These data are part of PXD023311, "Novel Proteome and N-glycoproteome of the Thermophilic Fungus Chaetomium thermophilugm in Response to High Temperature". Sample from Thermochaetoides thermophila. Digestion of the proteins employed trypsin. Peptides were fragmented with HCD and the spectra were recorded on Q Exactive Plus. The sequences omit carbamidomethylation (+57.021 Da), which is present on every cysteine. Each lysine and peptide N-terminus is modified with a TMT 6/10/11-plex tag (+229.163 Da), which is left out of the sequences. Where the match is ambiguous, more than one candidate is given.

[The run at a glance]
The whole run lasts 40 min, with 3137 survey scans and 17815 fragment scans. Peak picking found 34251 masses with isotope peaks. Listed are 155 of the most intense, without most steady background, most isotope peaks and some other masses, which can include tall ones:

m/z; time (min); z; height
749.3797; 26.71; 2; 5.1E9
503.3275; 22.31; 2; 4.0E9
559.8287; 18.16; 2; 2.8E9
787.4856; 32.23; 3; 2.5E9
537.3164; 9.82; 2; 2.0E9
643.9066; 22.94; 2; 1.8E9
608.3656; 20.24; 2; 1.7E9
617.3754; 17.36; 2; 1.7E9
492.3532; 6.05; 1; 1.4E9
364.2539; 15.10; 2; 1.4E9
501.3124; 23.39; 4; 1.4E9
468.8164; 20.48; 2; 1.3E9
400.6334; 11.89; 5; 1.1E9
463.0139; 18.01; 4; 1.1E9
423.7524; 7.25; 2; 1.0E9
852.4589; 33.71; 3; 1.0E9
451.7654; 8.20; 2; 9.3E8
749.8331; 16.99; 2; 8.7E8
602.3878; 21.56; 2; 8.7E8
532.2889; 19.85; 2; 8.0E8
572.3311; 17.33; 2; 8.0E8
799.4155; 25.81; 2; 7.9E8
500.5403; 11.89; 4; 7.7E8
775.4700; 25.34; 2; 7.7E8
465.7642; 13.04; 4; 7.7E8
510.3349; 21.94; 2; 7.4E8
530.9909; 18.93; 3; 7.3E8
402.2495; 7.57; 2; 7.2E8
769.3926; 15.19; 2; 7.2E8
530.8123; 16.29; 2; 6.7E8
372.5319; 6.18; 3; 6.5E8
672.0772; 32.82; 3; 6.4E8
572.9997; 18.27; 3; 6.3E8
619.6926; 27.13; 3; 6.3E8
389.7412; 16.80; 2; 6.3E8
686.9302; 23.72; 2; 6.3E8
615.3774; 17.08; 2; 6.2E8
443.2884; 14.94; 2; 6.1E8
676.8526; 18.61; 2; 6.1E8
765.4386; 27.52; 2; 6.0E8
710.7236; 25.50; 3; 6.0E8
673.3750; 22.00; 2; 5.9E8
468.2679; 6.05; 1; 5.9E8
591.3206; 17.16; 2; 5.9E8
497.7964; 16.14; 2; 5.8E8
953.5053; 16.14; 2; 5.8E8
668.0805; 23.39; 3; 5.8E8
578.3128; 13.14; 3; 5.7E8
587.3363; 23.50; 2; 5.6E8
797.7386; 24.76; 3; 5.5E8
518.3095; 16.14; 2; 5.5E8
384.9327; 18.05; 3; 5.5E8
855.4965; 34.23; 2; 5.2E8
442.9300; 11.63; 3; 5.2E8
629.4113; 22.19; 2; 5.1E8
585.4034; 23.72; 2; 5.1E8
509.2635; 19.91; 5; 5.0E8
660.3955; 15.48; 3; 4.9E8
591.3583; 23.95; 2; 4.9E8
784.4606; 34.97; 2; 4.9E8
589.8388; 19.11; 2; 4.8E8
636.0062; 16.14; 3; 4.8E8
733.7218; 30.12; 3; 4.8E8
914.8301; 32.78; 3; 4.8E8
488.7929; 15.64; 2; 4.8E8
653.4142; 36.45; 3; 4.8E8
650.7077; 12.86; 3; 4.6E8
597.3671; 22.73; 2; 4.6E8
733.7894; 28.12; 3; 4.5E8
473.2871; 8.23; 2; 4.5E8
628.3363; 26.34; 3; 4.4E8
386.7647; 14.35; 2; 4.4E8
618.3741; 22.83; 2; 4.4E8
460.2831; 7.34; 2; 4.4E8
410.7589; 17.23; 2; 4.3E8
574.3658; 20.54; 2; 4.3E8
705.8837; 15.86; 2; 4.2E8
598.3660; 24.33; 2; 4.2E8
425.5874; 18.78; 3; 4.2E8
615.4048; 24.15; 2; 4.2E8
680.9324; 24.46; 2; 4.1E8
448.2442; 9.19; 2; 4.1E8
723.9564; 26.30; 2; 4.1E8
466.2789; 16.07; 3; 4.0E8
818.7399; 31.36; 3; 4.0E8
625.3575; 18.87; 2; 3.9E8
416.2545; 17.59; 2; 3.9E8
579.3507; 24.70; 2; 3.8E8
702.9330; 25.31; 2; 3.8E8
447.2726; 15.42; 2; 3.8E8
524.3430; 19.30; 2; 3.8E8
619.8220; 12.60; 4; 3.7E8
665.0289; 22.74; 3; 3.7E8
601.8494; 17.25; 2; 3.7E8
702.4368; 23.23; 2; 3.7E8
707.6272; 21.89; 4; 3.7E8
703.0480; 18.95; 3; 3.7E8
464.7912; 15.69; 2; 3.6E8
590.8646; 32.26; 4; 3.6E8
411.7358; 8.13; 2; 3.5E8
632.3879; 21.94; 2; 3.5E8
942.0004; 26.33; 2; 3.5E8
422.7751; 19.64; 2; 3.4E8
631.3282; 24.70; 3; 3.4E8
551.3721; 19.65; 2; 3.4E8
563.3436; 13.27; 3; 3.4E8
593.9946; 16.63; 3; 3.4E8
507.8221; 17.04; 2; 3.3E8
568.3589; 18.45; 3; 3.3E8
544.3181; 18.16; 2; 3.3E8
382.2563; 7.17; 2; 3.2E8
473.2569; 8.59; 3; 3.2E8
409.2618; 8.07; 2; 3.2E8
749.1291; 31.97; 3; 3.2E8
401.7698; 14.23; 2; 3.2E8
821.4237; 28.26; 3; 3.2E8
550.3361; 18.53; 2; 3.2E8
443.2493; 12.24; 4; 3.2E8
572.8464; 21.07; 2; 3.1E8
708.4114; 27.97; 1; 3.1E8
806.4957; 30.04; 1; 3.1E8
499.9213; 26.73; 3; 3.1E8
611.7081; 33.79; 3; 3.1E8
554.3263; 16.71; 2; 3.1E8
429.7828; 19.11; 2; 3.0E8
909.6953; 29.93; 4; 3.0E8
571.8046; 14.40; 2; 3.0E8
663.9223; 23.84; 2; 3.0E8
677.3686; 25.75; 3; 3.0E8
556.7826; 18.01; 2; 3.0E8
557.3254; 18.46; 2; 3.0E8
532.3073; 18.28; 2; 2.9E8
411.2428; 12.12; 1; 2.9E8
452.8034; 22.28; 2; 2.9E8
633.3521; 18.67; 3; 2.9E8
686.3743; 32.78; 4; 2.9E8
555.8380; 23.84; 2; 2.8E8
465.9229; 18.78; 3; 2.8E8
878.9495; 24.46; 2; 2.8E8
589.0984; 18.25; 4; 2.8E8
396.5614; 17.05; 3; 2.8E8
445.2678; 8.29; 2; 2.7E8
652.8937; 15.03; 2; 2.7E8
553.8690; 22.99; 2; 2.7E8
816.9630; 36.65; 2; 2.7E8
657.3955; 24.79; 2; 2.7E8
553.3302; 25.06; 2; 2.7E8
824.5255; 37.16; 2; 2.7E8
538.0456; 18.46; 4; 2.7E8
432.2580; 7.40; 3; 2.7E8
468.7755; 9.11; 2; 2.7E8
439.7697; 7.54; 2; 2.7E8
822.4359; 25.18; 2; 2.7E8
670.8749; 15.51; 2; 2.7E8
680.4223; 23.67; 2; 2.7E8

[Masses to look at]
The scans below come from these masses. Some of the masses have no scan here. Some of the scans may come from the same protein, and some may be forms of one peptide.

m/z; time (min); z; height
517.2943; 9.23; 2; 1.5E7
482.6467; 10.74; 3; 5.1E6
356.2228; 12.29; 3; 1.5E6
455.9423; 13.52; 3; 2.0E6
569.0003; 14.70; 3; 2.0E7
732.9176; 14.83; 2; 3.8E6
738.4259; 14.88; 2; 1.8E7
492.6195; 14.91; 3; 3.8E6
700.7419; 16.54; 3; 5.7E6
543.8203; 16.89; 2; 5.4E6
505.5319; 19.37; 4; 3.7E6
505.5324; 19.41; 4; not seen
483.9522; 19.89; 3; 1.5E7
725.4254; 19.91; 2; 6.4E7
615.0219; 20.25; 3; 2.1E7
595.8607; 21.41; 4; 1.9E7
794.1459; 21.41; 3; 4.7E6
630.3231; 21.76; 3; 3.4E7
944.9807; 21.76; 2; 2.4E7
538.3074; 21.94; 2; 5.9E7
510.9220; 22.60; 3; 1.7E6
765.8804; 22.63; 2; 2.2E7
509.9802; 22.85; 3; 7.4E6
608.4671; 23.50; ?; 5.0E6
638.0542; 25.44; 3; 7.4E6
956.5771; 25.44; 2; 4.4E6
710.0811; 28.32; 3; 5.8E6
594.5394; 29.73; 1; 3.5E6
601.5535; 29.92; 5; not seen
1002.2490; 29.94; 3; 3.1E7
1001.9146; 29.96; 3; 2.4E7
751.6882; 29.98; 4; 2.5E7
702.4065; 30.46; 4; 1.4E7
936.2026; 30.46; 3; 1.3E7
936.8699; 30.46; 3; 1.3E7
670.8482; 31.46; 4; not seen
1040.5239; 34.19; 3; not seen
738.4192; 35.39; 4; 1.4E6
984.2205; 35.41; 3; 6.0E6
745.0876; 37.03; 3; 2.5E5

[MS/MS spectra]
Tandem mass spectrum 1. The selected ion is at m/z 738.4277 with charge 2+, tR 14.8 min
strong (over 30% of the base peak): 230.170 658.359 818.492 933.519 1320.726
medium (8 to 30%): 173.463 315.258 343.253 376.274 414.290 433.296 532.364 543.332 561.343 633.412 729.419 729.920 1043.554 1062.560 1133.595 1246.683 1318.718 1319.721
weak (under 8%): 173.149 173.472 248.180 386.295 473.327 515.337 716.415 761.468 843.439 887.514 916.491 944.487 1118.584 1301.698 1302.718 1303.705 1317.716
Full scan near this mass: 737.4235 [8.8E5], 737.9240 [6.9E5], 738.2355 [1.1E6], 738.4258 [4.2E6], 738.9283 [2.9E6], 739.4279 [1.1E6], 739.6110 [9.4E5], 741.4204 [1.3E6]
Top hit: LAEN[Deamidated]GQTVGK (99%)
Fragment annotation: 376.274 (y(1)); 433.296 (y(2)); 532.364 (y(3)); 633.412 (y(4)); 761.468 (y(5)); 818.492 (y(6)); 933.519 (y(7)); 1062.560 (y(8)); 1133.595 (y(9)); 343.253 (b(1)); 414.290 (b(2)); 543.332 (b(3)); 658.359 (b(4)); 843.439 (b(6)); 944.487 (b(7)); 1043.554 (b(8)); 916.491 (y(7)-NH3); 315.258 (a(1)); 386.295 (a(2)); 515.337 (a(3)); 729.419 (precursor-H2O++); 230.170 (cleaved tag); 729.920 (precursor-H2O++ 13C)

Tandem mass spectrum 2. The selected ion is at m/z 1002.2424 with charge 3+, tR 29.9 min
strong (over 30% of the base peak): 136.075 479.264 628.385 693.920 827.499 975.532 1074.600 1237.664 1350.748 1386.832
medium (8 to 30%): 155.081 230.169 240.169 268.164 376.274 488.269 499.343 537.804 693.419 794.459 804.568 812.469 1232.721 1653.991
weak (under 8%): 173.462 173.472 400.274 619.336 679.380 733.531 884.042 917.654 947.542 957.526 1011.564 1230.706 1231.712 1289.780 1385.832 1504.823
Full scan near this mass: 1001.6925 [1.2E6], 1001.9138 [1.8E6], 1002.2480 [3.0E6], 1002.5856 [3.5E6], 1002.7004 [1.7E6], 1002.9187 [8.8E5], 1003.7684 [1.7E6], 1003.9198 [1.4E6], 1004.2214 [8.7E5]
Top hit: GLVEPSYVYLPGIPGGEEIAKK isolated at M+1 (90%)
Fragment annotation: 376.274 (y(1)); 733.531 (y(2)); 804.568 (y(3)); 917.654 (y(4)); 1289.780 (y(8)); 1386.832 (y(9)); 693.920 (y(9)++); 1653.991 (y(12)); 827.499 (y(12)++); 884.042 (y(13)++); 400.274 (b(2)); 499.343 (b(3)); 628.385 (b(4)); 812.469 (b(6)); 975.532 (b(7)); 1074.600 (b(8)); 1237.664 (b(9)); 1350.748 (b(10)); 1504.823 (b(12)); 794.459 (b(6)-H2O); 957.526 (b(7)-H2O); 947.542 (a(7)); 155.081 (PG internal); 268.164 (LPG internal); 136.075 (imm(Y)); 230.169 (cleaved tag)

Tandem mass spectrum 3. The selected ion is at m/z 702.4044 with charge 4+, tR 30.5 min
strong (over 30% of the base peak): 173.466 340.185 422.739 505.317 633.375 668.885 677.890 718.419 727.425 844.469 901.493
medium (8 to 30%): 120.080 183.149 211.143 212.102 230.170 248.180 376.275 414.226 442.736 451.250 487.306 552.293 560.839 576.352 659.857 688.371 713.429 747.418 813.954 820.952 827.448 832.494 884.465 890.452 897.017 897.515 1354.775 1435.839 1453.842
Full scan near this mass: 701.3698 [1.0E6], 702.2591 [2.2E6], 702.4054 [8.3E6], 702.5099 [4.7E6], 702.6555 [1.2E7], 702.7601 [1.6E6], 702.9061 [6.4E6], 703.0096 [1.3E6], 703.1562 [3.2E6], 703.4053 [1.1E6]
Top hit: KTGVEFFSVPIELGPNGAEK (99%)
Fragment annotation: 376.275 (y(1)); 505.317 (y(2)); 576.352 (y(3)); 633.375 (y(4)); 747.418 (y(5)); 844.469 (y(6)); 422.739 (y(6)++); 901.493 (y(7)); 451.250 (y(7)++); 487.306 (b(5)++); 560.839 (b(6)++); 1354.775 (b(8)); 677.890 (b(8)++); 1453.842 (b(9)); 727.425 (b(9)++); 832.494 (b(11)++); 897.017 (b(12)++); 827.448 (y(6)-NH3); 414.226 (y(6)-NH3++); 884.465 (y(7)-NH3); 442.736 (y(7)-NH3++); 668.885 (b(8)-H2O++); 1435.839 (b(9)-H2O); 718.419 (b(9)-H2O++); 183.149 (PI-CO internal); 211.143 (PI internal); 212.102 (PN internal); 340.185 (PIE internal); 120.080 (imm(F)); 230.170 (cleaved tag); 897.515 (b(12)++ 13C)

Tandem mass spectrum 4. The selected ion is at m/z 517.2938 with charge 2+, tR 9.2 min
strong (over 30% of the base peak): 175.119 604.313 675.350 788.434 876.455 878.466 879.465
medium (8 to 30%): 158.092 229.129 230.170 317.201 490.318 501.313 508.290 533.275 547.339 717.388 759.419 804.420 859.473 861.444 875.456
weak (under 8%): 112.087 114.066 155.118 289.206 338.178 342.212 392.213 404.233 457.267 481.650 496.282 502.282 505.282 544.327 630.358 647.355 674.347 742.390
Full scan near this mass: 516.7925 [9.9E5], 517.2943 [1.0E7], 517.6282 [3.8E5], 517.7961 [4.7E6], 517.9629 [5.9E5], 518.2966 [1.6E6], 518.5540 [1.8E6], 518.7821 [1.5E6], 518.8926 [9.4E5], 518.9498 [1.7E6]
Top hit: SSEAALAR (99%)
Fragment annotation: 175.119 (y(1)); 501.313 (y(5)); 630.358 (y(6)); 717.388 (y(7)); 317.201 (b(1)); 404.233 (b(2)); 533.275 (b(3)); 604.313 (b(4)); 675.350 (b(5)); 788.434 (b(6)); 859.473 (b(7)); 158.092 (y(1)-NH3); 229.129 (y(2)-NH3); 342.212 (y(3)-NH3); 289.206 (a(1)); 505.282 (a(3)); 647.355 (a(5)); 508.290 (precursor-H2O++); 112.087 (imm(R-NH3)); 230.170 (cleaved tag)

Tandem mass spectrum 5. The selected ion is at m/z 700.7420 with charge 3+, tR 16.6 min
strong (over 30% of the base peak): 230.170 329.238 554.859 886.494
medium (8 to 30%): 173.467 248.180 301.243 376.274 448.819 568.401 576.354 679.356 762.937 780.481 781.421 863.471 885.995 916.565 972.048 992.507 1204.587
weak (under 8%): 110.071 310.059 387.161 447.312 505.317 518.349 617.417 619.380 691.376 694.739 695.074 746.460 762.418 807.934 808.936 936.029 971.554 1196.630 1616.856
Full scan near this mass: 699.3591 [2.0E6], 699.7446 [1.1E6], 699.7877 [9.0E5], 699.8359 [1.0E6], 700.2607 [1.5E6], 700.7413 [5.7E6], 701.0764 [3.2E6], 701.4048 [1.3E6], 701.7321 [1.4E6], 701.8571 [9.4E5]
Top hit: VPIKPDETADAEK (99%)
Fragment annotation: 376.274 (y(1)); 505.317 (y(2)); 576.354 (y(3)); 691.376 (y(4)); 762.418 (y(5)); 863.471 (y(6)); 992.507 (y(7)); 1204.587 (y(9)); 781.421 (y(10)++); 886.494 (y(12)++); 329.238 (b(1)); 448.819 (b(4)++); 554.859 (b(6)++); 619.380 (b(7)++); 762.937 (b(10)++); 301.243 (a(1)); 694.739 (precursor-H2O+++); 568.401 (PIK internal); 780.481 (PIKPD internal); 230.170 (cleaved tag); 695.074 (precursor-H2O+++ 13C)

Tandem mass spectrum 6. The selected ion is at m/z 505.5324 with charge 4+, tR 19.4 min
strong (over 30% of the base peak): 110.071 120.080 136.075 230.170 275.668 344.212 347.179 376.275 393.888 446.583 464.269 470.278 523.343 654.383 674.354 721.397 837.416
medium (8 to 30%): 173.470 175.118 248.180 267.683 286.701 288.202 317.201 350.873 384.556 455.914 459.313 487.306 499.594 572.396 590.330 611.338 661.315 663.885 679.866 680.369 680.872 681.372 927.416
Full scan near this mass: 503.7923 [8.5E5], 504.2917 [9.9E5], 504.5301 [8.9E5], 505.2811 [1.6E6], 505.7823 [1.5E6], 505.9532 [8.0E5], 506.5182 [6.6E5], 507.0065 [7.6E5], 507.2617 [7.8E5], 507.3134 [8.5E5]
Top hit: NPHDKEWMFK (99%)
Fragment annotation: 376.275 (y(1)); 523.343 (y(2)); 654.383 (y(3)); 663.885 (y(6)++); 721.397 (y(7)++); 344.212 (b(1)); 347.179 (b(4)++); 350.873 (b(5)+++); 590.330 (b(6)++); 393.888 (b(6)+++); 455.914 (b(7)+++); 499.594 (b(8)+++); 459.313 (KE-CO internal); 487.306 (KE internal); 110.071 (imm(H)); 120.080 (imm(F)); 230.170 (cleaved tag)

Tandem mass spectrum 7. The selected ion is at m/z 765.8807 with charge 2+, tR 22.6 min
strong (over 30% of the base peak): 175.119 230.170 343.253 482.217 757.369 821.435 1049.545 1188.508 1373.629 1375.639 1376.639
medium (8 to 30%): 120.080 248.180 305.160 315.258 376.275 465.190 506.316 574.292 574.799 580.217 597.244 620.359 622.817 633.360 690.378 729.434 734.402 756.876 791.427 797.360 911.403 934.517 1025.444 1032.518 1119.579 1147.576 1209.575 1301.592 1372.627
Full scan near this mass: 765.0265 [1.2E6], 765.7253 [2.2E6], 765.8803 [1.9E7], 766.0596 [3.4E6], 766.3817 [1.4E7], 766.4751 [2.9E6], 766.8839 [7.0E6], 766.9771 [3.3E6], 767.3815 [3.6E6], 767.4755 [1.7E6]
Top hit: LYNNSIDCFR (99%)
Fragment annotation: 175.119 (y(1)); 482.217 (y(3)); 597.244 (y(4)); 797.360 (y(6)); 911.403 (y(7)); 1025.444 (y(8)); 1188.508 (y(9)); 343.253 (b(1)); 506.316 (b(2)); 620.359 (b(3)); 734.402 (b(4)); 821.435 (b(5)); 934.517 (b(6)); 1049.545 (b(7)); 1209.575 (b(8)); 305.160 (y(2)-NH3); 465.190 (y(3)-NH3); 580.217 (y(4)-NH3); 1032.518 (b(7)-NH3); 315.258 (a(1)); 756.876 (precursor-H2O++); 757.369 (precursor-NH3++); 120.080 (imm(F)); 230.170 (cleaved tag)

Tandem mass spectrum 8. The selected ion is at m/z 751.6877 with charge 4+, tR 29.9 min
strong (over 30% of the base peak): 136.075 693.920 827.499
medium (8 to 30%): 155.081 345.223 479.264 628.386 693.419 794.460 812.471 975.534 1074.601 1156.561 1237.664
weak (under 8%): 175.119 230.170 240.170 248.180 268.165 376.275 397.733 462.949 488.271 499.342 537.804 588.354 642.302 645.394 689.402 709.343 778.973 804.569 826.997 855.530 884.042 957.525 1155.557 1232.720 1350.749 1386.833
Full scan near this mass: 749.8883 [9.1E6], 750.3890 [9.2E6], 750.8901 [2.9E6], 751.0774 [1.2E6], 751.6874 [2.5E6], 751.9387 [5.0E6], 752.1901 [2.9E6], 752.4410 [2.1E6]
Top hit: GLVEPSYVYLPGIPGGEEIAKK (99%)
Fragment annotation: 376.275 (y(1)); 804.569 (y(3)); 645.394 (y(8)++); 1386.833 (y(9)); 693.920 (y(9)++); 462.949 (y(9)+++); 778.973 (y(11)++); 827.499 (y(12)++); 884.042 (y(13)++); 499.342 (b(3)); 628.386 (b(4)); 812.471 (b(6)); 975.534 (b(7)); 1074.601 (b(8)); 1237.664 (b(9)); 1350.749 (b(10)); 794.460 (b(6)-H2O); 957.525 (b(7)-H2O); 155.081 (PG internal); 268.165 (LPG internal); 136.075 (imm(Y)); 230.170 (cleaved tag)

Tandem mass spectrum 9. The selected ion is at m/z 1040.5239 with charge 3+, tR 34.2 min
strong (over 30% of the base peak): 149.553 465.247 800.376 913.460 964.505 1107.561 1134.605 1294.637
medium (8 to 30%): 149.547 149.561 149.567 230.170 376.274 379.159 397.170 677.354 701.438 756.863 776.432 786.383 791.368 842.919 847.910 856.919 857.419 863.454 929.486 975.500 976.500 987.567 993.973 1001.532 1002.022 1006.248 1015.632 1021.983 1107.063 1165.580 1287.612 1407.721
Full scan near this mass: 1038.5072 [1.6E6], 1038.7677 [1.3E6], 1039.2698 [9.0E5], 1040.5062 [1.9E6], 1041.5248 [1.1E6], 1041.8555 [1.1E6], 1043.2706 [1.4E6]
Top hit: ADRELN[Deamidated]FYGSESILCGITSVATSVSGR (85%)
Fragment annotation: 677.354 (y(7)); 776.432 (y(8)); 863.454 (y(9)); 964.505 (y(10)); 1134.605 (y(12)); 1294.637 (y(13)); 1407.721 (y(14)); 929.486 (b(6)); 465.247 (b(6)++); 756.863 (b(11)++); 800.376 (b(12)++); 856.919 (b(13)++); 913.460 (b(14)++); 1021.983 (b(16)++); 791.368 (b(12)-H2O++); 847.910 (b(13)-H2O++); 230.170 (cleaved tag); 857.419 (b(13)++ 13C)

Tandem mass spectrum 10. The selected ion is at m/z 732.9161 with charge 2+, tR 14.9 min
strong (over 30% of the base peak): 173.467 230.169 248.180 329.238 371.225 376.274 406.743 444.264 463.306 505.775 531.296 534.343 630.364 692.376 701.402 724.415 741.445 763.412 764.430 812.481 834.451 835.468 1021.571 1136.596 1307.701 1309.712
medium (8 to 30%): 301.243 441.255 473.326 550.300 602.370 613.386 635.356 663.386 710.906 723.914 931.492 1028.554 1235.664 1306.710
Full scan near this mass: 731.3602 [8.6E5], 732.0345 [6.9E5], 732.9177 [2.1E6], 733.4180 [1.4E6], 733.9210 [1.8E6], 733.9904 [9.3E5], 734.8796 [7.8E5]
Top hit: VDSVATETGK (99%)
Fragment annotation: 376.274 (y(1)); 534.343 (y(3)); 663.386 (y(4)); 764.430 (y(5)); 835.468 (y(6)); 1021.571 (y(8)); 1136.596 (y(9)); 329.238 (b(1)); 444.264 (b(2)); 531.296 (b(3)); 630.364 (b(4)); 701.402 (b(5)); 931.492 (b(7)); 301.243 (a(1)); 602.370 (a(4)); 723.914 (precursor-H2O++); 230.169 (cleaved tag); 724.415 (precursor-H2O++ 13C)

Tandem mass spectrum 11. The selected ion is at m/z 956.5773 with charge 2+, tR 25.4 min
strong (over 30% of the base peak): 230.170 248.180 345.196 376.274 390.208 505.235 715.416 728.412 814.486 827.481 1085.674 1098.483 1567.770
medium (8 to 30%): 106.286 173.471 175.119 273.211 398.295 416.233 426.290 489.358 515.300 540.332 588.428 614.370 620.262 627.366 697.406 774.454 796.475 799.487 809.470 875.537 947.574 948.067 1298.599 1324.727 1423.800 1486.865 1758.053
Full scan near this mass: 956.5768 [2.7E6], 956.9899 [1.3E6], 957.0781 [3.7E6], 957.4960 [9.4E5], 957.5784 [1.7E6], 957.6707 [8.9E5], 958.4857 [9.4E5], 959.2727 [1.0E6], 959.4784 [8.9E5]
Top hit: PVNSTVPISAEVLK (99%)
Fragment annotation: 376.274 (y(1)); 489.358 (y(2)); 588.428 (y(3)); 875.537 (y(6)); 1085.674 (y(8)); 1486.865 (y(12)); 426.290 (b(2)); 540.332 (b(3)); 627.366 (b(4)); 728.412 (b(5)); 827.481 (b(6)); 1324.727 (b(11)); 1423.800 (b(12)); 809.470 (b(6)-H2O); 398.295 (a(2)); 799.487 (a(6)); 947.574 (precursor-H2O++); 948.067 (precursor-NH3++); 230.170 (cleaved tag)

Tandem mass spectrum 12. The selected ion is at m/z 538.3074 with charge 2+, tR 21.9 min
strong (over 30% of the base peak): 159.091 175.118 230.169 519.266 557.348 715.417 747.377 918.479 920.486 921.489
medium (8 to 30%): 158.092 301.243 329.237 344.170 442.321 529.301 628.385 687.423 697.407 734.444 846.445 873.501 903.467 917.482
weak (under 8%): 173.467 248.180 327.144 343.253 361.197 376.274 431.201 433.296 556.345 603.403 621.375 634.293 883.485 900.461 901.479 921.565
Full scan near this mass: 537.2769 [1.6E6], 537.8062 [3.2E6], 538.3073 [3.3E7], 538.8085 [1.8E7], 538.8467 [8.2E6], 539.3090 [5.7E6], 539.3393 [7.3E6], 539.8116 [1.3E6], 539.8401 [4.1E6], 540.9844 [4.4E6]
Top hit: VLDASWR (99%)
Fragment annotation: 175.118 (y(1)); 361.197 (y(2)); 519.266 (y(4)); 634.293 (y(5)); 747.377 (y(6)); 329.237 (b(1)); 442.321 (b(2)); 557.348 (b(3)); 628.385 (b(4)); 715.417 (b(5)); 158.092 (y(1)-NH3); 344.170 (y(2)-NH3); 431.201 (y(3)-NH3); 697.407 (b(5)-H2O); 883.485 (b(6)-H2O); 301.243 (a(1)); 687.423 (a(5)); 529.301 (precursor-H2O++); 159.091 (imm(W)); 230.169 (cleaved tag)

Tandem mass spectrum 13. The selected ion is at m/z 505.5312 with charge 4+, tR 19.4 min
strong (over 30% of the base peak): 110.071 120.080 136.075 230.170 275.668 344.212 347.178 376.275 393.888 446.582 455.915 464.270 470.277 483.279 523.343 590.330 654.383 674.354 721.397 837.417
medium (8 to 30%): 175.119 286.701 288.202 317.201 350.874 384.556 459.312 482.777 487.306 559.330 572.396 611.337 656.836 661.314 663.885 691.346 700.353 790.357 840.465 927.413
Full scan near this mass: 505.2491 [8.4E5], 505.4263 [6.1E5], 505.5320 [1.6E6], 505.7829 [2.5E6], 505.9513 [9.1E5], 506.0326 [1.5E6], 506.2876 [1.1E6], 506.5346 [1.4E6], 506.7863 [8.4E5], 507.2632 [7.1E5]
The same precursor as scan 6 and at about the same time. Recurring here: that scan's b(6)++, b(6)+++, b(7)+++, y(1), y(2), y(3), y(6)++ and y(7)++.
Top hit: NPHDKEWMFK (99%)
Fragment annotation: 376.275 (y(1)); 523.343 (y(2)); 654.383 (y(3)); 840.465 (y(4)); 663.885 (y(6)++); 721.397 (y(7)++); 344.212 (b(1)); 347.178 (b(4)++); 350.874 (b(5)+++); 590.330 (b(6)++); 393.888 (b(6)+++); 455.915 (b(7)+++); 459.312 (KE-CO internal); 487.306 (KE internal); 110.071 (imm(H)); 120.080 (imm(F)); 230.170 (cleaved tag)

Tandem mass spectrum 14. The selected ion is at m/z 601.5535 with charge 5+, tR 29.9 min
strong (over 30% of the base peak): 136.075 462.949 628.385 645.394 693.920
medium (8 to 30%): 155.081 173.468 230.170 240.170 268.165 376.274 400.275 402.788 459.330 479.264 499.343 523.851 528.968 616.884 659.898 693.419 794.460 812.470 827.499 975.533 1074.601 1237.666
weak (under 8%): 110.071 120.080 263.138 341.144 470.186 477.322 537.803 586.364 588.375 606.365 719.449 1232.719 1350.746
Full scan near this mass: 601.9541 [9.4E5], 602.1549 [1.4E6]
Same neutral mass as scan 8, in a different charge state and at about the same time. Recurring here: that scan's b(8), b(9), b(10), y(1), y(8)++, y(9)++, y(9)+++ and y(12)++.
Top hit: GLVEPSYVYLPGIPGGEEIAKK (99%)
Fragment annotation: 376.274 (y(1)); 402.788 (y(3)++); 459.330 (y(4)++); 523.851 (y(5)++); 588.375 (y(6)++); 616.884 (y(7)++); 645.394 (y(8)++); 693.920 (y(9)++); 462.949 (y(9)+++); 827.499 (y(12)++); 400.275 (b(2)); 499.343 (b(3)); 628.385 (b(4)); 812.470 (b(6)); 975.533 (b(7)); 1074.601 (b(8)); 1237.666 (b(9)); 1350.746 (b(10)); 794.460 (b(6)-H2O); 155.081 (PG internal); 263.138 (YV internal); 268.165 (LPG internal); 341.144 (PGGE internal); 470.186 (PGGEE internal); 136.075 (imm(Y)); 230.170 (cleaved tag)

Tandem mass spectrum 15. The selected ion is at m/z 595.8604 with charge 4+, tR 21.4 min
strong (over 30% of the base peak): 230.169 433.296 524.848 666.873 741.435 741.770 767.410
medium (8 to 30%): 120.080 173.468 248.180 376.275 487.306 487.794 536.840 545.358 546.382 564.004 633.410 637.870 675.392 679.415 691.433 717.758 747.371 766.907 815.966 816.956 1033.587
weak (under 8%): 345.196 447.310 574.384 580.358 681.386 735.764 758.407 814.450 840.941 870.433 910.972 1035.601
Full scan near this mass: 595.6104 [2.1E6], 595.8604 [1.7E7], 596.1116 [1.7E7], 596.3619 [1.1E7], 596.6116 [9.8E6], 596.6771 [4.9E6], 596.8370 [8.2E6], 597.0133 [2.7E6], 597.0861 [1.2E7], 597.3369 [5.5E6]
Top hit: DSISDKLDKPFAK (99%)
Fragment annotation: 376.275 (y(1)); 447.310 (y(2)); 691.433 (y(4)); 524.848 (y(5)++); 545.358 (y(8)+++); 679.415 (y(12)+++); 345.196 (b(1)); 747.371 (b(5)); 666.873 (b(8)++); 564.004 (b(9)+++); 120.080 (imm(F)); 230.169 (cleaved tag)

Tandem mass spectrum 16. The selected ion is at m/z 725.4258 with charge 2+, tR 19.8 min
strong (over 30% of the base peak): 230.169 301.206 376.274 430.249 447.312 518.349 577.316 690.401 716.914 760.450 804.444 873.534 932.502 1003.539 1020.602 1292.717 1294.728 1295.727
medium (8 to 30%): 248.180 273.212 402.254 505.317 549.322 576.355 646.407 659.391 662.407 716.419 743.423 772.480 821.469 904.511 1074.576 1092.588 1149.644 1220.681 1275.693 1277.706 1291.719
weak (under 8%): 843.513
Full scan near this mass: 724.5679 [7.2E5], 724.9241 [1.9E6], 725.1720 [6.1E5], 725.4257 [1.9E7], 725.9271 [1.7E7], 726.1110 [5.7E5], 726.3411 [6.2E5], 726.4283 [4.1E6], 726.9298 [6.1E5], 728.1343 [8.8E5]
Top hit: AEFLNQAAK (99%)
Fragment annotation: 376.274 (y(1)); 447.312 (y(2)); 518.349 (y(3)); 646.407 (y(4)); 760.450 (y(5)); 873.534 (y(6)); 1020.602 (y(7)); 1149.644 (y(8)); 301.206 (b(1)); 430.249 (b(2)); 577.316 (b(3)); 690.401 (b(4)); 804.444 (b(5)); 932.502 (b(6)); 1003.539 (b(7)); 1074.576 (b(8)); 743.423 (y(5)-NH3); 273.212 (a(1)); 402.254 (a(2)); 549.322 (a(3)); 662.407 (a(4)); 904.511 (a(6)); 716.419 (precursor-H2O++); 716.914 (precursor-NH3++); 230.169 (cleaved tag)

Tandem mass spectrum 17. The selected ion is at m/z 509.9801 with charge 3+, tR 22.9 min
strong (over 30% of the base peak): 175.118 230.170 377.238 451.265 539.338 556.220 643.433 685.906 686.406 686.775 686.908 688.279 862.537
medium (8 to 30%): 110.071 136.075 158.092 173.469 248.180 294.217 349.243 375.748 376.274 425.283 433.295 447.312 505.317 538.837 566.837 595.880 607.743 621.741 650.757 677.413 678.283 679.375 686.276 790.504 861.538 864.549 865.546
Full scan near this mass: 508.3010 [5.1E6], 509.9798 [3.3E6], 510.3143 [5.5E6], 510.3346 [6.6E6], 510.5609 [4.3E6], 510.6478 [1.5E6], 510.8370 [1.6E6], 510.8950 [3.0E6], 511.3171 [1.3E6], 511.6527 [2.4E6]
Top hit: KYVLDLYR (99%)
Fragment annotation: 175.118 (y(1)); 451.265 (y(3)); 679.375 (y(5)); 294.217 (b(1)++); 375.748 (b(2)++); 425.283 (b(3)++); 539.338 (b(5)++); 595.880 (b(6)++); 677.413 (b(7)++); 158.092 (y(1)-NH3); 136.075 (imm(Y)); 230.170 (cleaved tag)

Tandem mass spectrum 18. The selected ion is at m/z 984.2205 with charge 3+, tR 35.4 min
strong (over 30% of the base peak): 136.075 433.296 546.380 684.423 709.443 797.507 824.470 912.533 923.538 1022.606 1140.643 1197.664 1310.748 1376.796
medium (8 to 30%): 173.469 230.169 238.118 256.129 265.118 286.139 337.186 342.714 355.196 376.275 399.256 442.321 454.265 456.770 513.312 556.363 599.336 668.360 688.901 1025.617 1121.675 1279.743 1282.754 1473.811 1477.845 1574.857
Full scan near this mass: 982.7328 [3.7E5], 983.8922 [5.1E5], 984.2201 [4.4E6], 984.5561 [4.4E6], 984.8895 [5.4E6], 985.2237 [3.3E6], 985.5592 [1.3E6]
Top hit: LVNQLDIDGLYTPGTVVVDYLGK (99%)
Fragment annotation: 376.275 (y(1)); 433.296 (y(2)); 546.380 (y(3)); 709.443 (y(4)); 824.470 (y(5)); 923.538 (y(6)); 1022.606 (y(7)); 1121.675 (y(8)); 1279.743 (y(10)); 1376.796 (y(11)); 688.901 (y(11)++); 1477.845 (y(12)); 442.321 (b(2)); 556.363 (b(3)); 684.423 (b(4)); 797.507 (b(5)); 912.533 (b(6)); 1025.617 (b(7)); 1140.643 (b(8)); 1197.664 (b(9)); 1310.748 (b(10)); 1473.811 (b(11)); 1574.857 (b(12)); 1282.754 (a(10)); 238.118 (TPG-H2O internal); 256.129 (TPG internal); 265.118 (YT internal); 286.139 (IDG internal); 355.196 (PGTV internal); 399.256 (TVVV internal); 454.265 (PGTVV internal); 136.075 (imm(Y)); 230.169 (cleaved tag)

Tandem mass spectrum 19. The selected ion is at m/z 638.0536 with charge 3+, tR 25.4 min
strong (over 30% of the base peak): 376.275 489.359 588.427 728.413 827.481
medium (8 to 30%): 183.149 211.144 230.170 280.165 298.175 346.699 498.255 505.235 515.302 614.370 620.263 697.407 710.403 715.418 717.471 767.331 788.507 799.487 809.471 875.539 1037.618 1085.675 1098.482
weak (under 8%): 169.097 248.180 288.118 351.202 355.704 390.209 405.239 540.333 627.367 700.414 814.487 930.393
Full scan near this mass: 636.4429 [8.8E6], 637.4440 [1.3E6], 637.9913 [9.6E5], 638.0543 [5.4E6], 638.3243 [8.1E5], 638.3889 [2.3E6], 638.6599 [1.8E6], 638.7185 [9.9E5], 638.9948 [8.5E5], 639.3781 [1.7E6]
Same neutral mass as scan 11, at another charge and at about the same time. The peaks in common include scan 11's b(4), b(5), b(6), y(1), y(2), y(3), y(6) and y(8).
Top hit: PVNSTVPISAEVLK (99%)
Fragment annotation: 376.275 (y(1)); 489.359 (y(2)); 588.427 (y(3)); 717.471 (y(4)); 788.507 (y(5)); 875.539 (y(6)); 1085.675 (y(8)); 540.333 (b(3)); 627.367 (b(4)); 728.413 (b(5)); 827.481 (b(6)); 1037.618 (b(8)); 710.403 (b(5)-H2O); 809.471 (b(6)-H2O); 700.414 (a(5)); 799.487 (a(6)); 183.149 (PI-CO internal); 211.144 (PI internal); 280.165 (TVP-H2O internal); 288.118 (SAE internal); 298.175 (TVP internal); 498.255 (PISAE internal); 230.170 (cleaved tag)

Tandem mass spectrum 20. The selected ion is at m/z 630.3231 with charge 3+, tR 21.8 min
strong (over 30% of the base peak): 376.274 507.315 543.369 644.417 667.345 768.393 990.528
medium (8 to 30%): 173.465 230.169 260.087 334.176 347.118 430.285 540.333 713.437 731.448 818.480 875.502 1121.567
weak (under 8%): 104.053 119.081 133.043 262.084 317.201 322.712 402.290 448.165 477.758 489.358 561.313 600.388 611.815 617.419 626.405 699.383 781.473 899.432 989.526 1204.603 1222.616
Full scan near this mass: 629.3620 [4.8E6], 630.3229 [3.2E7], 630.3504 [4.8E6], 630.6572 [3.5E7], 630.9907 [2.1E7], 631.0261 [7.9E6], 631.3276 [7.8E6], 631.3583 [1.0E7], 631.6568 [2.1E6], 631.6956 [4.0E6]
Top hit: SIITSSGDMTCMK (99%)
Fragment annotation: 376.274 (y(1)); 507.315 (y(2)); 667.345 (y(3)); 334.176 (y(3)++); 768.393 (y(4)); 899.432 (y(5)); 317.201 (b(1)); 430.285 (b(2)); 543.369 (b(3)); 644.417 (b(4)); 731.448 (b(5)); 818.480 (b(6)); 875.502 (b(7)); 990.528 (b(8)); 1121.567 (b(9)); 1222.616 (b(10)); 626.405 (b(4)-H2O); 713.437 (b(5)-H2O); 1204.603 (b(10)-H2O); 402.290 (a(2)); 260.087 (SGD internal); 262.084 (TC internal); 347.118 (SSGD internal); 104.053 (imm(M)); 133.043 (imm(C(cam))); 230.169 (cleaved tag)

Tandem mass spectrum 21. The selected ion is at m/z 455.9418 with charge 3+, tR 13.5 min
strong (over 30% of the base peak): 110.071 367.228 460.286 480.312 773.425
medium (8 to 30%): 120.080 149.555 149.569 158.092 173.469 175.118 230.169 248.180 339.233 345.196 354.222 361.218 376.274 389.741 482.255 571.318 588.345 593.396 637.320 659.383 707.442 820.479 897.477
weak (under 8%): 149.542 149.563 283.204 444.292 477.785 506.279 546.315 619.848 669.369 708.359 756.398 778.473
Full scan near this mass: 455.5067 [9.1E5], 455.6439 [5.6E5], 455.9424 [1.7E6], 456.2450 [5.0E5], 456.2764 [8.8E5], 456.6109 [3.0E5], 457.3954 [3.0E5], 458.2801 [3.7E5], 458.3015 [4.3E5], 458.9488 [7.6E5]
Top hit: HILNAQVSVR (99%)
Fragment annotation: 175.118 (y(1)); 361.218 (y(3)); 460.286 (y(4)); 588.345 (y(5)); 659.383 (y(6)); 773.425 (y(7)); 367.228 (b(1)); 480.312 (b(2)); 593.396 (b(3)); 707.442 (b(4)); 354.222 (b(4)++); 778.473 (b(5)); 389.741 (b(5)++); 158.092 (y(1)-NH3); 571.318 (y(5)-NH3); 756.398 (y(7)-NH3); 339.233 (a(1)); 110.071 (imm(H)); 230.169 (cleaved tag)

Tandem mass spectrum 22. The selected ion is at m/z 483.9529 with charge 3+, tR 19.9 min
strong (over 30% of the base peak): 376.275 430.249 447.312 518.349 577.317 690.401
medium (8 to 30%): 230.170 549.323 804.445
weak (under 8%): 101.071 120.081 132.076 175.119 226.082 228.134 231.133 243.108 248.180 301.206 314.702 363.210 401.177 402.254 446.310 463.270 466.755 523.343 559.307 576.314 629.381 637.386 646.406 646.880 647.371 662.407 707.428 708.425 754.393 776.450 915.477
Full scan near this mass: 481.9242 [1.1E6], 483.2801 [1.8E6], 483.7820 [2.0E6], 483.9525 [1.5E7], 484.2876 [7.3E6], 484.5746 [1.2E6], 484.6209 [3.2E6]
Same neutral mass as scan 16, in a different charge state and at about the same time. Shared peaks include scan 16's b(2), b(3), b(4), b(5), y(1), y(2), y(3) and y(4).
Top hit: AEFLNQAAK (99%)
Fragment annotation: 376.275 (y(1)); 447.312 (y(2)); 518.349 (y(3)); 646.406 (y(4)); 301.206 (b(1)); 430.249 (b(2)); 577.317 (b(3)); 690.401 (b(4)); 804.445 (b(5)); 629.381 (y(4)-NH3); 559.307 (b(3)-H2O); 915.477 (b(6)-NH3); 402.254 (a(2)); 549.323 (a(3)); 662.407 (a(4)); 776.450 (a(5)); 228.134 (LN internal); 243.108 (NQ internal); 101.071 (imm(Q)); 120.081 (imm(F)); 230.170 (cleaved tag)

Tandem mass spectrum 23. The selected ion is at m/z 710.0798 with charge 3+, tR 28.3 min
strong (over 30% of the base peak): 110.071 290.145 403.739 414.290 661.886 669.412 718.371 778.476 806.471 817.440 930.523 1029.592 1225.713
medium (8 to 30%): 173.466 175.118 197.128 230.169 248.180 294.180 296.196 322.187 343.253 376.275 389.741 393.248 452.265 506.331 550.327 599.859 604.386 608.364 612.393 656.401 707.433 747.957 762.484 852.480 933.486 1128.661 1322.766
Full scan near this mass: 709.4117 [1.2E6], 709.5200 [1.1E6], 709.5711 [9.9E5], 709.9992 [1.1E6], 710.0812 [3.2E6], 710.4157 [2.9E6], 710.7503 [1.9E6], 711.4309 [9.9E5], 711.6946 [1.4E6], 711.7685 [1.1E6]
Top hit: LAPTGHPPVVLVTVLDDR (99%)
Fragment annotation: 175.118 (y(1)); 290.145 (y(2)); 718.371 (y(6)); 817.440 (y(7)); 930.523 (y(8)); 1029.592 (y(9)); 1128.661 (y(10)); 1225.713 (y(11)); 1322.766 (y(12)); 661.886 (y(12)++); 343.253 (b(1)); 414.290 (b(2)); 612.393 (b(4)); 669.412 (b(5)); 806.471 (b(6)); 403.739 (b(6)++); 452.265 (b(7)++); 550.327 (b(9)++); 599.859 (b(10)++); 656.401 (b(11)++); 778.476 (a(6)); 197.128 (PV internal); 294.180 (PPV internal); 296.196 (PVV internal); 393.248 (PPVV internal); 506.331 (PPVVL internal); 110.071 (imm(H)); 230.169 (cleaved tag)

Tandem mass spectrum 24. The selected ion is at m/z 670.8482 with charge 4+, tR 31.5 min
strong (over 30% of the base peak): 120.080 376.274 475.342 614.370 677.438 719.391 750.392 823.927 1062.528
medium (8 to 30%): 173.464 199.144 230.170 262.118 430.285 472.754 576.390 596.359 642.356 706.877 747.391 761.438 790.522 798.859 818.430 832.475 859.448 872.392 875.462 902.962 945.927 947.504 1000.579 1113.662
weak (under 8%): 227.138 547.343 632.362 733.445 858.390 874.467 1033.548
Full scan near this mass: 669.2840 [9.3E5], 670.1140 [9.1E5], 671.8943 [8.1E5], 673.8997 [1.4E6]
Top hit: ISPSFN[Deamidated]SAFSEFQQYANKR (50%); alternatively ISPSFNSAFSEFQQYANKR isolated at M+1 (40%)
The 1 Da shift has two readings: isotope or deamidation.
Fragment annotation (top candidate): 642.356 (y(8)++); 706.877 (y(9)++); 750.392 (y(10)++); 823.927 (y(11)++); 859.448 (y(12)++); 902.962 (y(13)++); 430.285 (b(2)); 614.370 (b(4)); 761.438 (b(5)); 596.359 (b(4)-H2O); 733.445 (a(5)); 120.080 (imm(F)); 230.170 (cleaved tag)

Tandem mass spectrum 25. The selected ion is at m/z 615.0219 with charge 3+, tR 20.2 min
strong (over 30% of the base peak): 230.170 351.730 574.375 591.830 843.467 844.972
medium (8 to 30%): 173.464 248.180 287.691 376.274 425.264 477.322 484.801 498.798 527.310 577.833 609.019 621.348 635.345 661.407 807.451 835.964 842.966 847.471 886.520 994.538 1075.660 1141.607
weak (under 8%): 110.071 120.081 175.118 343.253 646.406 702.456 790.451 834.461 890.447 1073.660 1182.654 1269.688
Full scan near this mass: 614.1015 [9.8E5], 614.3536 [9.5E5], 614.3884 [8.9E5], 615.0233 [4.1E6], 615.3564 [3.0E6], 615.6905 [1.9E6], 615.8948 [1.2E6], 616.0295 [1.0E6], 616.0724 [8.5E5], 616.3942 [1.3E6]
Top hit: KDFFGESPTK (99%)
Fragment annotation: 376.274 (y(1)); 477.322 (y(2)); 574.375 (y(3)); 287.691 (y(3)++); 661.407 (y(4)); 790.451 (y(5)); 847.471 (y(6)); 994.538 (y(7)); 1141.607 (y(8)); 702.456 (b(2)); 351.730 (b(2)++); 425.264 (b(3)++); 498.798 (b(4)++); 527.310 (b(5)++); 1182.654 (b(6)); 591.830 (b(6)++); 1269.688 (b(7)); 635.345 (b(7)++); 609.019 (precursor-H2O+++); 120.081 (imm(F)); 230.170 (cleaved tag)

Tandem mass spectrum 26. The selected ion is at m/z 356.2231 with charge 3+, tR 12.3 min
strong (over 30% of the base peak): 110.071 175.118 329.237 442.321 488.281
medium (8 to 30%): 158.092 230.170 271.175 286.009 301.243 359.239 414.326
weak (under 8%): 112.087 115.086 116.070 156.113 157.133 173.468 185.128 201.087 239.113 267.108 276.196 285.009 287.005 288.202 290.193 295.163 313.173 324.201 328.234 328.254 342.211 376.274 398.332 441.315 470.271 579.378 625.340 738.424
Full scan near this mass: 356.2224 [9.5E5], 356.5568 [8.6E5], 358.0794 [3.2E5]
Top hit: VLHEALR (80%); alternatively VIHEALR (20%)
Mass alone cannot separate the I and L versions.
Fragment annotation (top candidate): 175.118 (y(1)); 288.202 (y(2)); 359.239 (y(3)); 488.281 (y(4)); 625.340 (y(5)); 313.173 (y(5)++); 738.424 (y(6)); 329.237 (b(1)); 442.321 (b(2)); 579.378 (b(3)); 290.193 (b(3)++); 158.092 (y(1)-NH3); 271.175 (y(2)-NH3); 342.211 (y(3)-NH3); 470.271 (y(4)-H2O); 301.243 (a(1)); 414.326 (a(2)); 157.133 (AL-CO internal); 185.128 (AL internal); 201.087 (EA internal); 239.113 (HE-CO internal); 267.108 (HE internal); 110.071 (imm(H)); 112.087 (imm(R-NH3)); 230.170 (cleaved tag)

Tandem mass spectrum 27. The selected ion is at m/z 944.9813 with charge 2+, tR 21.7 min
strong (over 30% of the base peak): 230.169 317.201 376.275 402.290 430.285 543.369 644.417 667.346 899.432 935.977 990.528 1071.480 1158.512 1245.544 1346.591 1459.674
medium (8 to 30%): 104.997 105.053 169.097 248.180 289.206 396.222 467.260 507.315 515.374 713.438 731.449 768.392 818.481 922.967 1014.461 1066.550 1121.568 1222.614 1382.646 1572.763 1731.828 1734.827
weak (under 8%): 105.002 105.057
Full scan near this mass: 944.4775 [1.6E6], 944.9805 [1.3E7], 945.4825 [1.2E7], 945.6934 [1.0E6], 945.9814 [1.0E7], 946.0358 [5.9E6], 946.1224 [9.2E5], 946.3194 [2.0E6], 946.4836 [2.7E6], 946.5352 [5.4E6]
The same neutral mass as scan 20, at another charge and at about the same time. Recurring here: that scan's b(8), b(9), b(10), y(1), y(2), y(3), y(4) and y(5).
Top hit: SIITSSGDMTCMK (99%)
Fragment annotation: 376.275 (y(1)); 507.315 (y(2)); 667.346 (y(3)); 768.392 (y(4)); 899.432 (y(5)); 1014.461 (y(6)); 1071.480 (y(7)); 1158.512 (y(8)); 1245.544 (y(9)); 1346.591 (y(10)); 1459.674 (y(11)); 1572.763 (y(12)); 317.201 (b(1)); 430.285 (b(2)); 543.369 (b(3)); 644.417 (b(4)); 731.449 (b(5)); 818.481 (b(6)); 990.528 (b(8)); 1121.568 (b(9)); 1222.614 (b(10)); 1382.646 (b(11)); 713.438 (b(5)-H2O); 289.206 (a(1)); 402.290 (a(2)); 515.374 (a(3)); 935.977 (precursor-H2O++); 230.169 (cleaved tag)

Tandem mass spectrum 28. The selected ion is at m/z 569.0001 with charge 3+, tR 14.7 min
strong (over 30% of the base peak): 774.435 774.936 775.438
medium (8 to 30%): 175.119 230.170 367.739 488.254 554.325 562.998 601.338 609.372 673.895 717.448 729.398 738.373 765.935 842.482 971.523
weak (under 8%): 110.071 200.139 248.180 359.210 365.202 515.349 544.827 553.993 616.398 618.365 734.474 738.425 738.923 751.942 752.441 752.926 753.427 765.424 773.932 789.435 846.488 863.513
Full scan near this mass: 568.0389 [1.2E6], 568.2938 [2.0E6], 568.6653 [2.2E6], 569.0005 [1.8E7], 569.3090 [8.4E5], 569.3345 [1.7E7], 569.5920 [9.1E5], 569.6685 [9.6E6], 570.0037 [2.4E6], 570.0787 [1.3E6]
Top hit: EEIQIETTKR (99%)
Fragment annotation: 175.119 (y(1)); 734.474 (y(4)); 367.739 (y(4)++); 863.513 (y(5)); 609.372 (y(8)++); 673.895 (y(9)++); 359.210 (b(1)); 488.254 (b(2)); 601.338 (b(3)); 729.398 (b(4)); 842.482 (b(5)); 971.523 (b(6)); 765.935 (b(9)++); 515.349 (y(2)-NH3); 616.398 (y(3)-NH3); 717.448 (y(4)-NH3); 846.488 (y(5)-NH3); 562.998 (precursor-H2O+++); 230.170 (cleaved tag)

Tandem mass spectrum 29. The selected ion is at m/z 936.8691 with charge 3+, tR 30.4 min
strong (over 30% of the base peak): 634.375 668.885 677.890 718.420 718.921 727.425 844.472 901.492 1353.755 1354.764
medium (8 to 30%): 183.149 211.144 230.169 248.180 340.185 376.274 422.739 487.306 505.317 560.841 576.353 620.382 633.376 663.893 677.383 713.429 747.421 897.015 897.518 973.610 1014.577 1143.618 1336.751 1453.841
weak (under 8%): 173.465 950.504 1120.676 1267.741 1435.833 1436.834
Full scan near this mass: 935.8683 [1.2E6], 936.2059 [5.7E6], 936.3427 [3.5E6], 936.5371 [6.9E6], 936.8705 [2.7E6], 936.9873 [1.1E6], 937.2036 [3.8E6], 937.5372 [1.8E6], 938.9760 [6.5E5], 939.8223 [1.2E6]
Top hit: KTGVEFFSVPIELGPNGAEK isolated at M+2 (99%)
Fragment annotation: 376.274 (y(1)); 505.317 (y(2)); 576.353 (y(3)); 633.376 (y(4)); 747.421 (y(5)); 844.472 (y(6)); 422.739 (y(6)++); 901.492 (y(7)); 1014.577 (y(8)); 1143.618 (y(9)); 1353.755 (y(11)); 677.383 (y(11)++); 973.610 (b(5)); 487.306 (b(5)++); 1120.676 (b(6)); 560.841 (b(6)++); 1267.741 (b(7)); 634.375 (b(7)++); 1354.764 (b(8)); 677.890 (b(8)++); 1453.841 (b(9)); 727.425 (b(9)++); 897.015 (b(12)++); 668.885 (b(8)-H2O++); 1435.833 (b(9)-H2O); 718.420 (b(9)-H2O++); 183.149 (PI-CO internal); 211.144 (PI internal); 340.185 (PIE internal); 230.169 (cleaved tag); 718.921 (b(9)-H2O++ 13C); 897.518 (b(12)++ 13C); 1436.834 (b(9)-H2O 13C)

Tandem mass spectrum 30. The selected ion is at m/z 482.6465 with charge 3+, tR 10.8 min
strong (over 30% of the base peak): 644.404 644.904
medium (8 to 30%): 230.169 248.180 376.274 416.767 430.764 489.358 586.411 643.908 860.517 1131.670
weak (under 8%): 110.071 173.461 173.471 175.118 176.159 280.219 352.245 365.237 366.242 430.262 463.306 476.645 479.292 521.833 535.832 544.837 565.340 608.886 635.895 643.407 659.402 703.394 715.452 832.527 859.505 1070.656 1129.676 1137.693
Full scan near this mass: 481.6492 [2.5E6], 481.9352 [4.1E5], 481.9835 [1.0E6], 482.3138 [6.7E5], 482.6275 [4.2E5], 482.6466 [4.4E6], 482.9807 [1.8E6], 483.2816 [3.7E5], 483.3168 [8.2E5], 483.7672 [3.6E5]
Top hit: KGSEPIK (99%)
Fragment annotation: 376.274 (y(1)); 489.358 (y(2)); 586.411 (y(3)); 715.452 (y(4)); 859.505 (y(6)); 366.242 (b(3)++); 860.517 (b(4)); 430.764 (b(4)++); 479.292 (b(5)++); 1070.656 (b(6)); 535.832 (b(6)++); 832.527 (a(4)); 476.645 (precursor-H2O+++); 230.169 (cleaved tag)

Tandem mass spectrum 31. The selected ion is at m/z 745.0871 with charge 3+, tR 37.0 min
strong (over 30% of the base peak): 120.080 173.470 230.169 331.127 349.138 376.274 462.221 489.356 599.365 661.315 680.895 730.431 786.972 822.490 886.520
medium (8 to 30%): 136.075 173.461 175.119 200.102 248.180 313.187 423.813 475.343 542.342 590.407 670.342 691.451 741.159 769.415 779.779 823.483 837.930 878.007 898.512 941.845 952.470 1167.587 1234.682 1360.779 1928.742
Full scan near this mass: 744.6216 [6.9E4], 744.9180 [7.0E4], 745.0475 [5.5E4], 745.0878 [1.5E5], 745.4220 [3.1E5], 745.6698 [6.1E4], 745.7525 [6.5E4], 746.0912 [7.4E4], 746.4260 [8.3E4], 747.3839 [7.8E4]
Top hit: no peptide assigned

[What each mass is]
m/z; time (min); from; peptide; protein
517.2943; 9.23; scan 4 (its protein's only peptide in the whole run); SSEAALAR; SET domain-containing protein (G0SC03) (rests on one peptide)
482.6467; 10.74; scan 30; KGSEPIK; CHY-type domain-containing protein (G0SHF7)
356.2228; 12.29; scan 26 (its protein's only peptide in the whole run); VLHEALR (I or L uncertain); Bud site selection protein (G0S724) (rests on one peptide)
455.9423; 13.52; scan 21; HILNAQVSVR; CHY-type domain-containing protein (G0SHF7)
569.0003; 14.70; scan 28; EEIQIETTKR; CLU1
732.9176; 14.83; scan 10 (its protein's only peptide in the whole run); VDSVATETGK; Condensin complex subunit 2 (G0SBJ6) (rests on one peptide)
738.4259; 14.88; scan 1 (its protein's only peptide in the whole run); LAEN[Deamidated]GQTVGK; cprA (rests on one peptide)
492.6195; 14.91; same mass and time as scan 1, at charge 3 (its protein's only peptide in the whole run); LAEN[Deamidated]GQTVGK; cprA (rests on one peptide)
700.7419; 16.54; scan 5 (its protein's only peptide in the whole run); VPIKPDETADAEK; CTHT_0071780 (rests on one peptide)
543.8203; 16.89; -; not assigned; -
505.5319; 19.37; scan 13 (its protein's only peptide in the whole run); NPHDKEWMFK; pH-response regulator protein palC (G0SCK1) (rests on one peptide)
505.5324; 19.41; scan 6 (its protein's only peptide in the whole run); NPHDKEWMFK; pH-response regulator protein palC (G0SCK1) (rests on one peptide)
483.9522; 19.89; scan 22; AEFLNQAAK; Mitochondrial aspartate-glutamate transporter AGC1 (G0SDU1)
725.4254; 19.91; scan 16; AEFLNQAAK; Mitochondrial aspartate-glutamate transporter AGC1 (G0SDU1)
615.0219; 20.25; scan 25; KDFFGESPTK; Mitochondrial aspartate-glutamate transporter AGC1 (G0SDU1)
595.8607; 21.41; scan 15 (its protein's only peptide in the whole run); DSISDKLDKPFAK; Probable 26S proteasome regulatory subunit p27 (G0SBL2) (rests on one peptide)
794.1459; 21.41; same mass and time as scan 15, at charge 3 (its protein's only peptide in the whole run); DSISDKLDKPFAK; Probable 26S proteasome regulatory subunit p27 (G0SBL2) (rests on one peptide)
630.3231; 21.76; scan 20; SIITSSGDMTCMK; G protein beta subunit-like protein (G0S6L1)
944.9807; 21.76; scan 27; SIITSSGDMTCMK; G protein beta subunit-like protein (G0S6L1)
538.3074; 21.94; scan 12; VLDASWR; Mitochondrial aspartate-glutamate transporter AGC1 (G0SDU1)
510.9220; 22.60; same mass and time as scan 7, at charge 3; LYNNSIDCFR; Mitochondrial aspartate-glutamate transporter AGC1 (G0SDU1)
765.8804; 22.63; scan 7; LYNNSIDCFR; Mitochondrial aspartate-glutamate transporter AGC1 (G0SDU1)
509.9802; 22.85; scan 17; KYVLDLYR; CLU1
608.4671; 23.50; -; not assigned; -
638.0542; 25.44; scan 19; PVNSTVPISAEVLK; Malate dehydrogenase (G0SHJ7)
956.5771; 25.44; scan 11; PVNSTVPISAEVLK; Malate dehydrogenase (G0SHJ7)
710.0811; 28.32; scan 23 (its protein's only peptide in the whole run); LAPTGHPPVVLVTVLDDR; Alpha-1,2-galactosyltransferase-like protein (G0RZW6) (rests on one peptide)
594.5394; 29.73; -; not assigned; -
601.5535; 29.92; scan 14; GLVEPSYVYLPGIPGGEEIAKK; Malate dehydrogenase (G0SHJ7)
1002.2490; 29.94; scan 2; GLVEPSYVYLPGIPGGEEIAKK isolated at M+1; Malate dehydrogenase (G0SHJ7)
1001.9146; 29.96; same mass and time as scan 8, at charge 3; GLVEPSYVYLPGIPGGEEIAKK; Malate dehydrogenase (G0SHJ7)
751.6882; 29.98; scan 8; GLVEPSYVYLPGIPGGEEIAKK; Malate dehydrogenase (G0SHJ7)
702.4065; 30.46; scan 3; KTGVEFFSVPIELGPNGAEK; Malate dehydrogenase (G0SHJ7)
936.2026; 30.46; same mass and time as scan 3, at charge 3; KTGVEFFSVPIELGPNGAEK; Malate dehydrogenase (G0SHJ7)
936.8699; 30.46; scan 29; KTGVEFFSVPIELGPNGAEK isolated at M+2; Malate dehydrogenase (G0SHJ7)
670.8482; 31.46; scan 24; ISPSFN[Deamidated]SAFSEFQQYANKR (uncertain); CLU1
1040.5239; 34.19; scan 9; ADRELN[Deamidated]FYGSESILCGITSVATSVSGR; G protein beta subunit-like protein (G0S6L1)
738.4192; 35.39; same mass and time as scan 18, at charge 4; LVNQLDIDGLYTPGTVVVDYLGK; CLU1
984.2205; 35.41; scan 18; LVNQLDIDGLYTPGTVVVDYLGK; CLU1
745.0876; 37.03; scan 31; not assigned; -

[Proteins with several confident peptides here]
- Scans 2, 3, 8, 11, 14, 19 and 29: 3 peptides of Malate dehydrogenase (CTHT_0070260, G0SHJ7, Chaetomium thermophilum). These scans cover residues 121-134 and 250-290 of its 330 residues.
- Scans 7, 12, 16, 22 and 25: 4 peptides of Mitochondrial aspartate-glutamate transporter AGC1 (CTHT_0052990, G0SDU1, Chaetomium thermophilum). These scans cover residues 268-276, 312-318, 384-393 and 527-536 of its 698 residues.
- Scans 9, 20 and 27: 2 peptides of G protein beta subunit-like protein (CTHT_0026600, G0S6L1, Chaetomium thermophilum). These scans cover residues 173-185 and 275-301 of its 359 residues.
- Scans 17, 18, 24 and 28: 4 peptides of Clustered mitochondria protein homolog (CLU1, G0S6Y4, Chaetomium thermophilum). These scans cover residues 267-285, 440-462, 545-552 and 832-841 of its 1276 residues.
- Scans 21 and 30: 2 peptides of CHY-type domain-containing protein (CTHT_0069860, G0SHF7, Chaetomium thermophilum). These scans cover residues 4-13 and 105-111 of its 125 residues.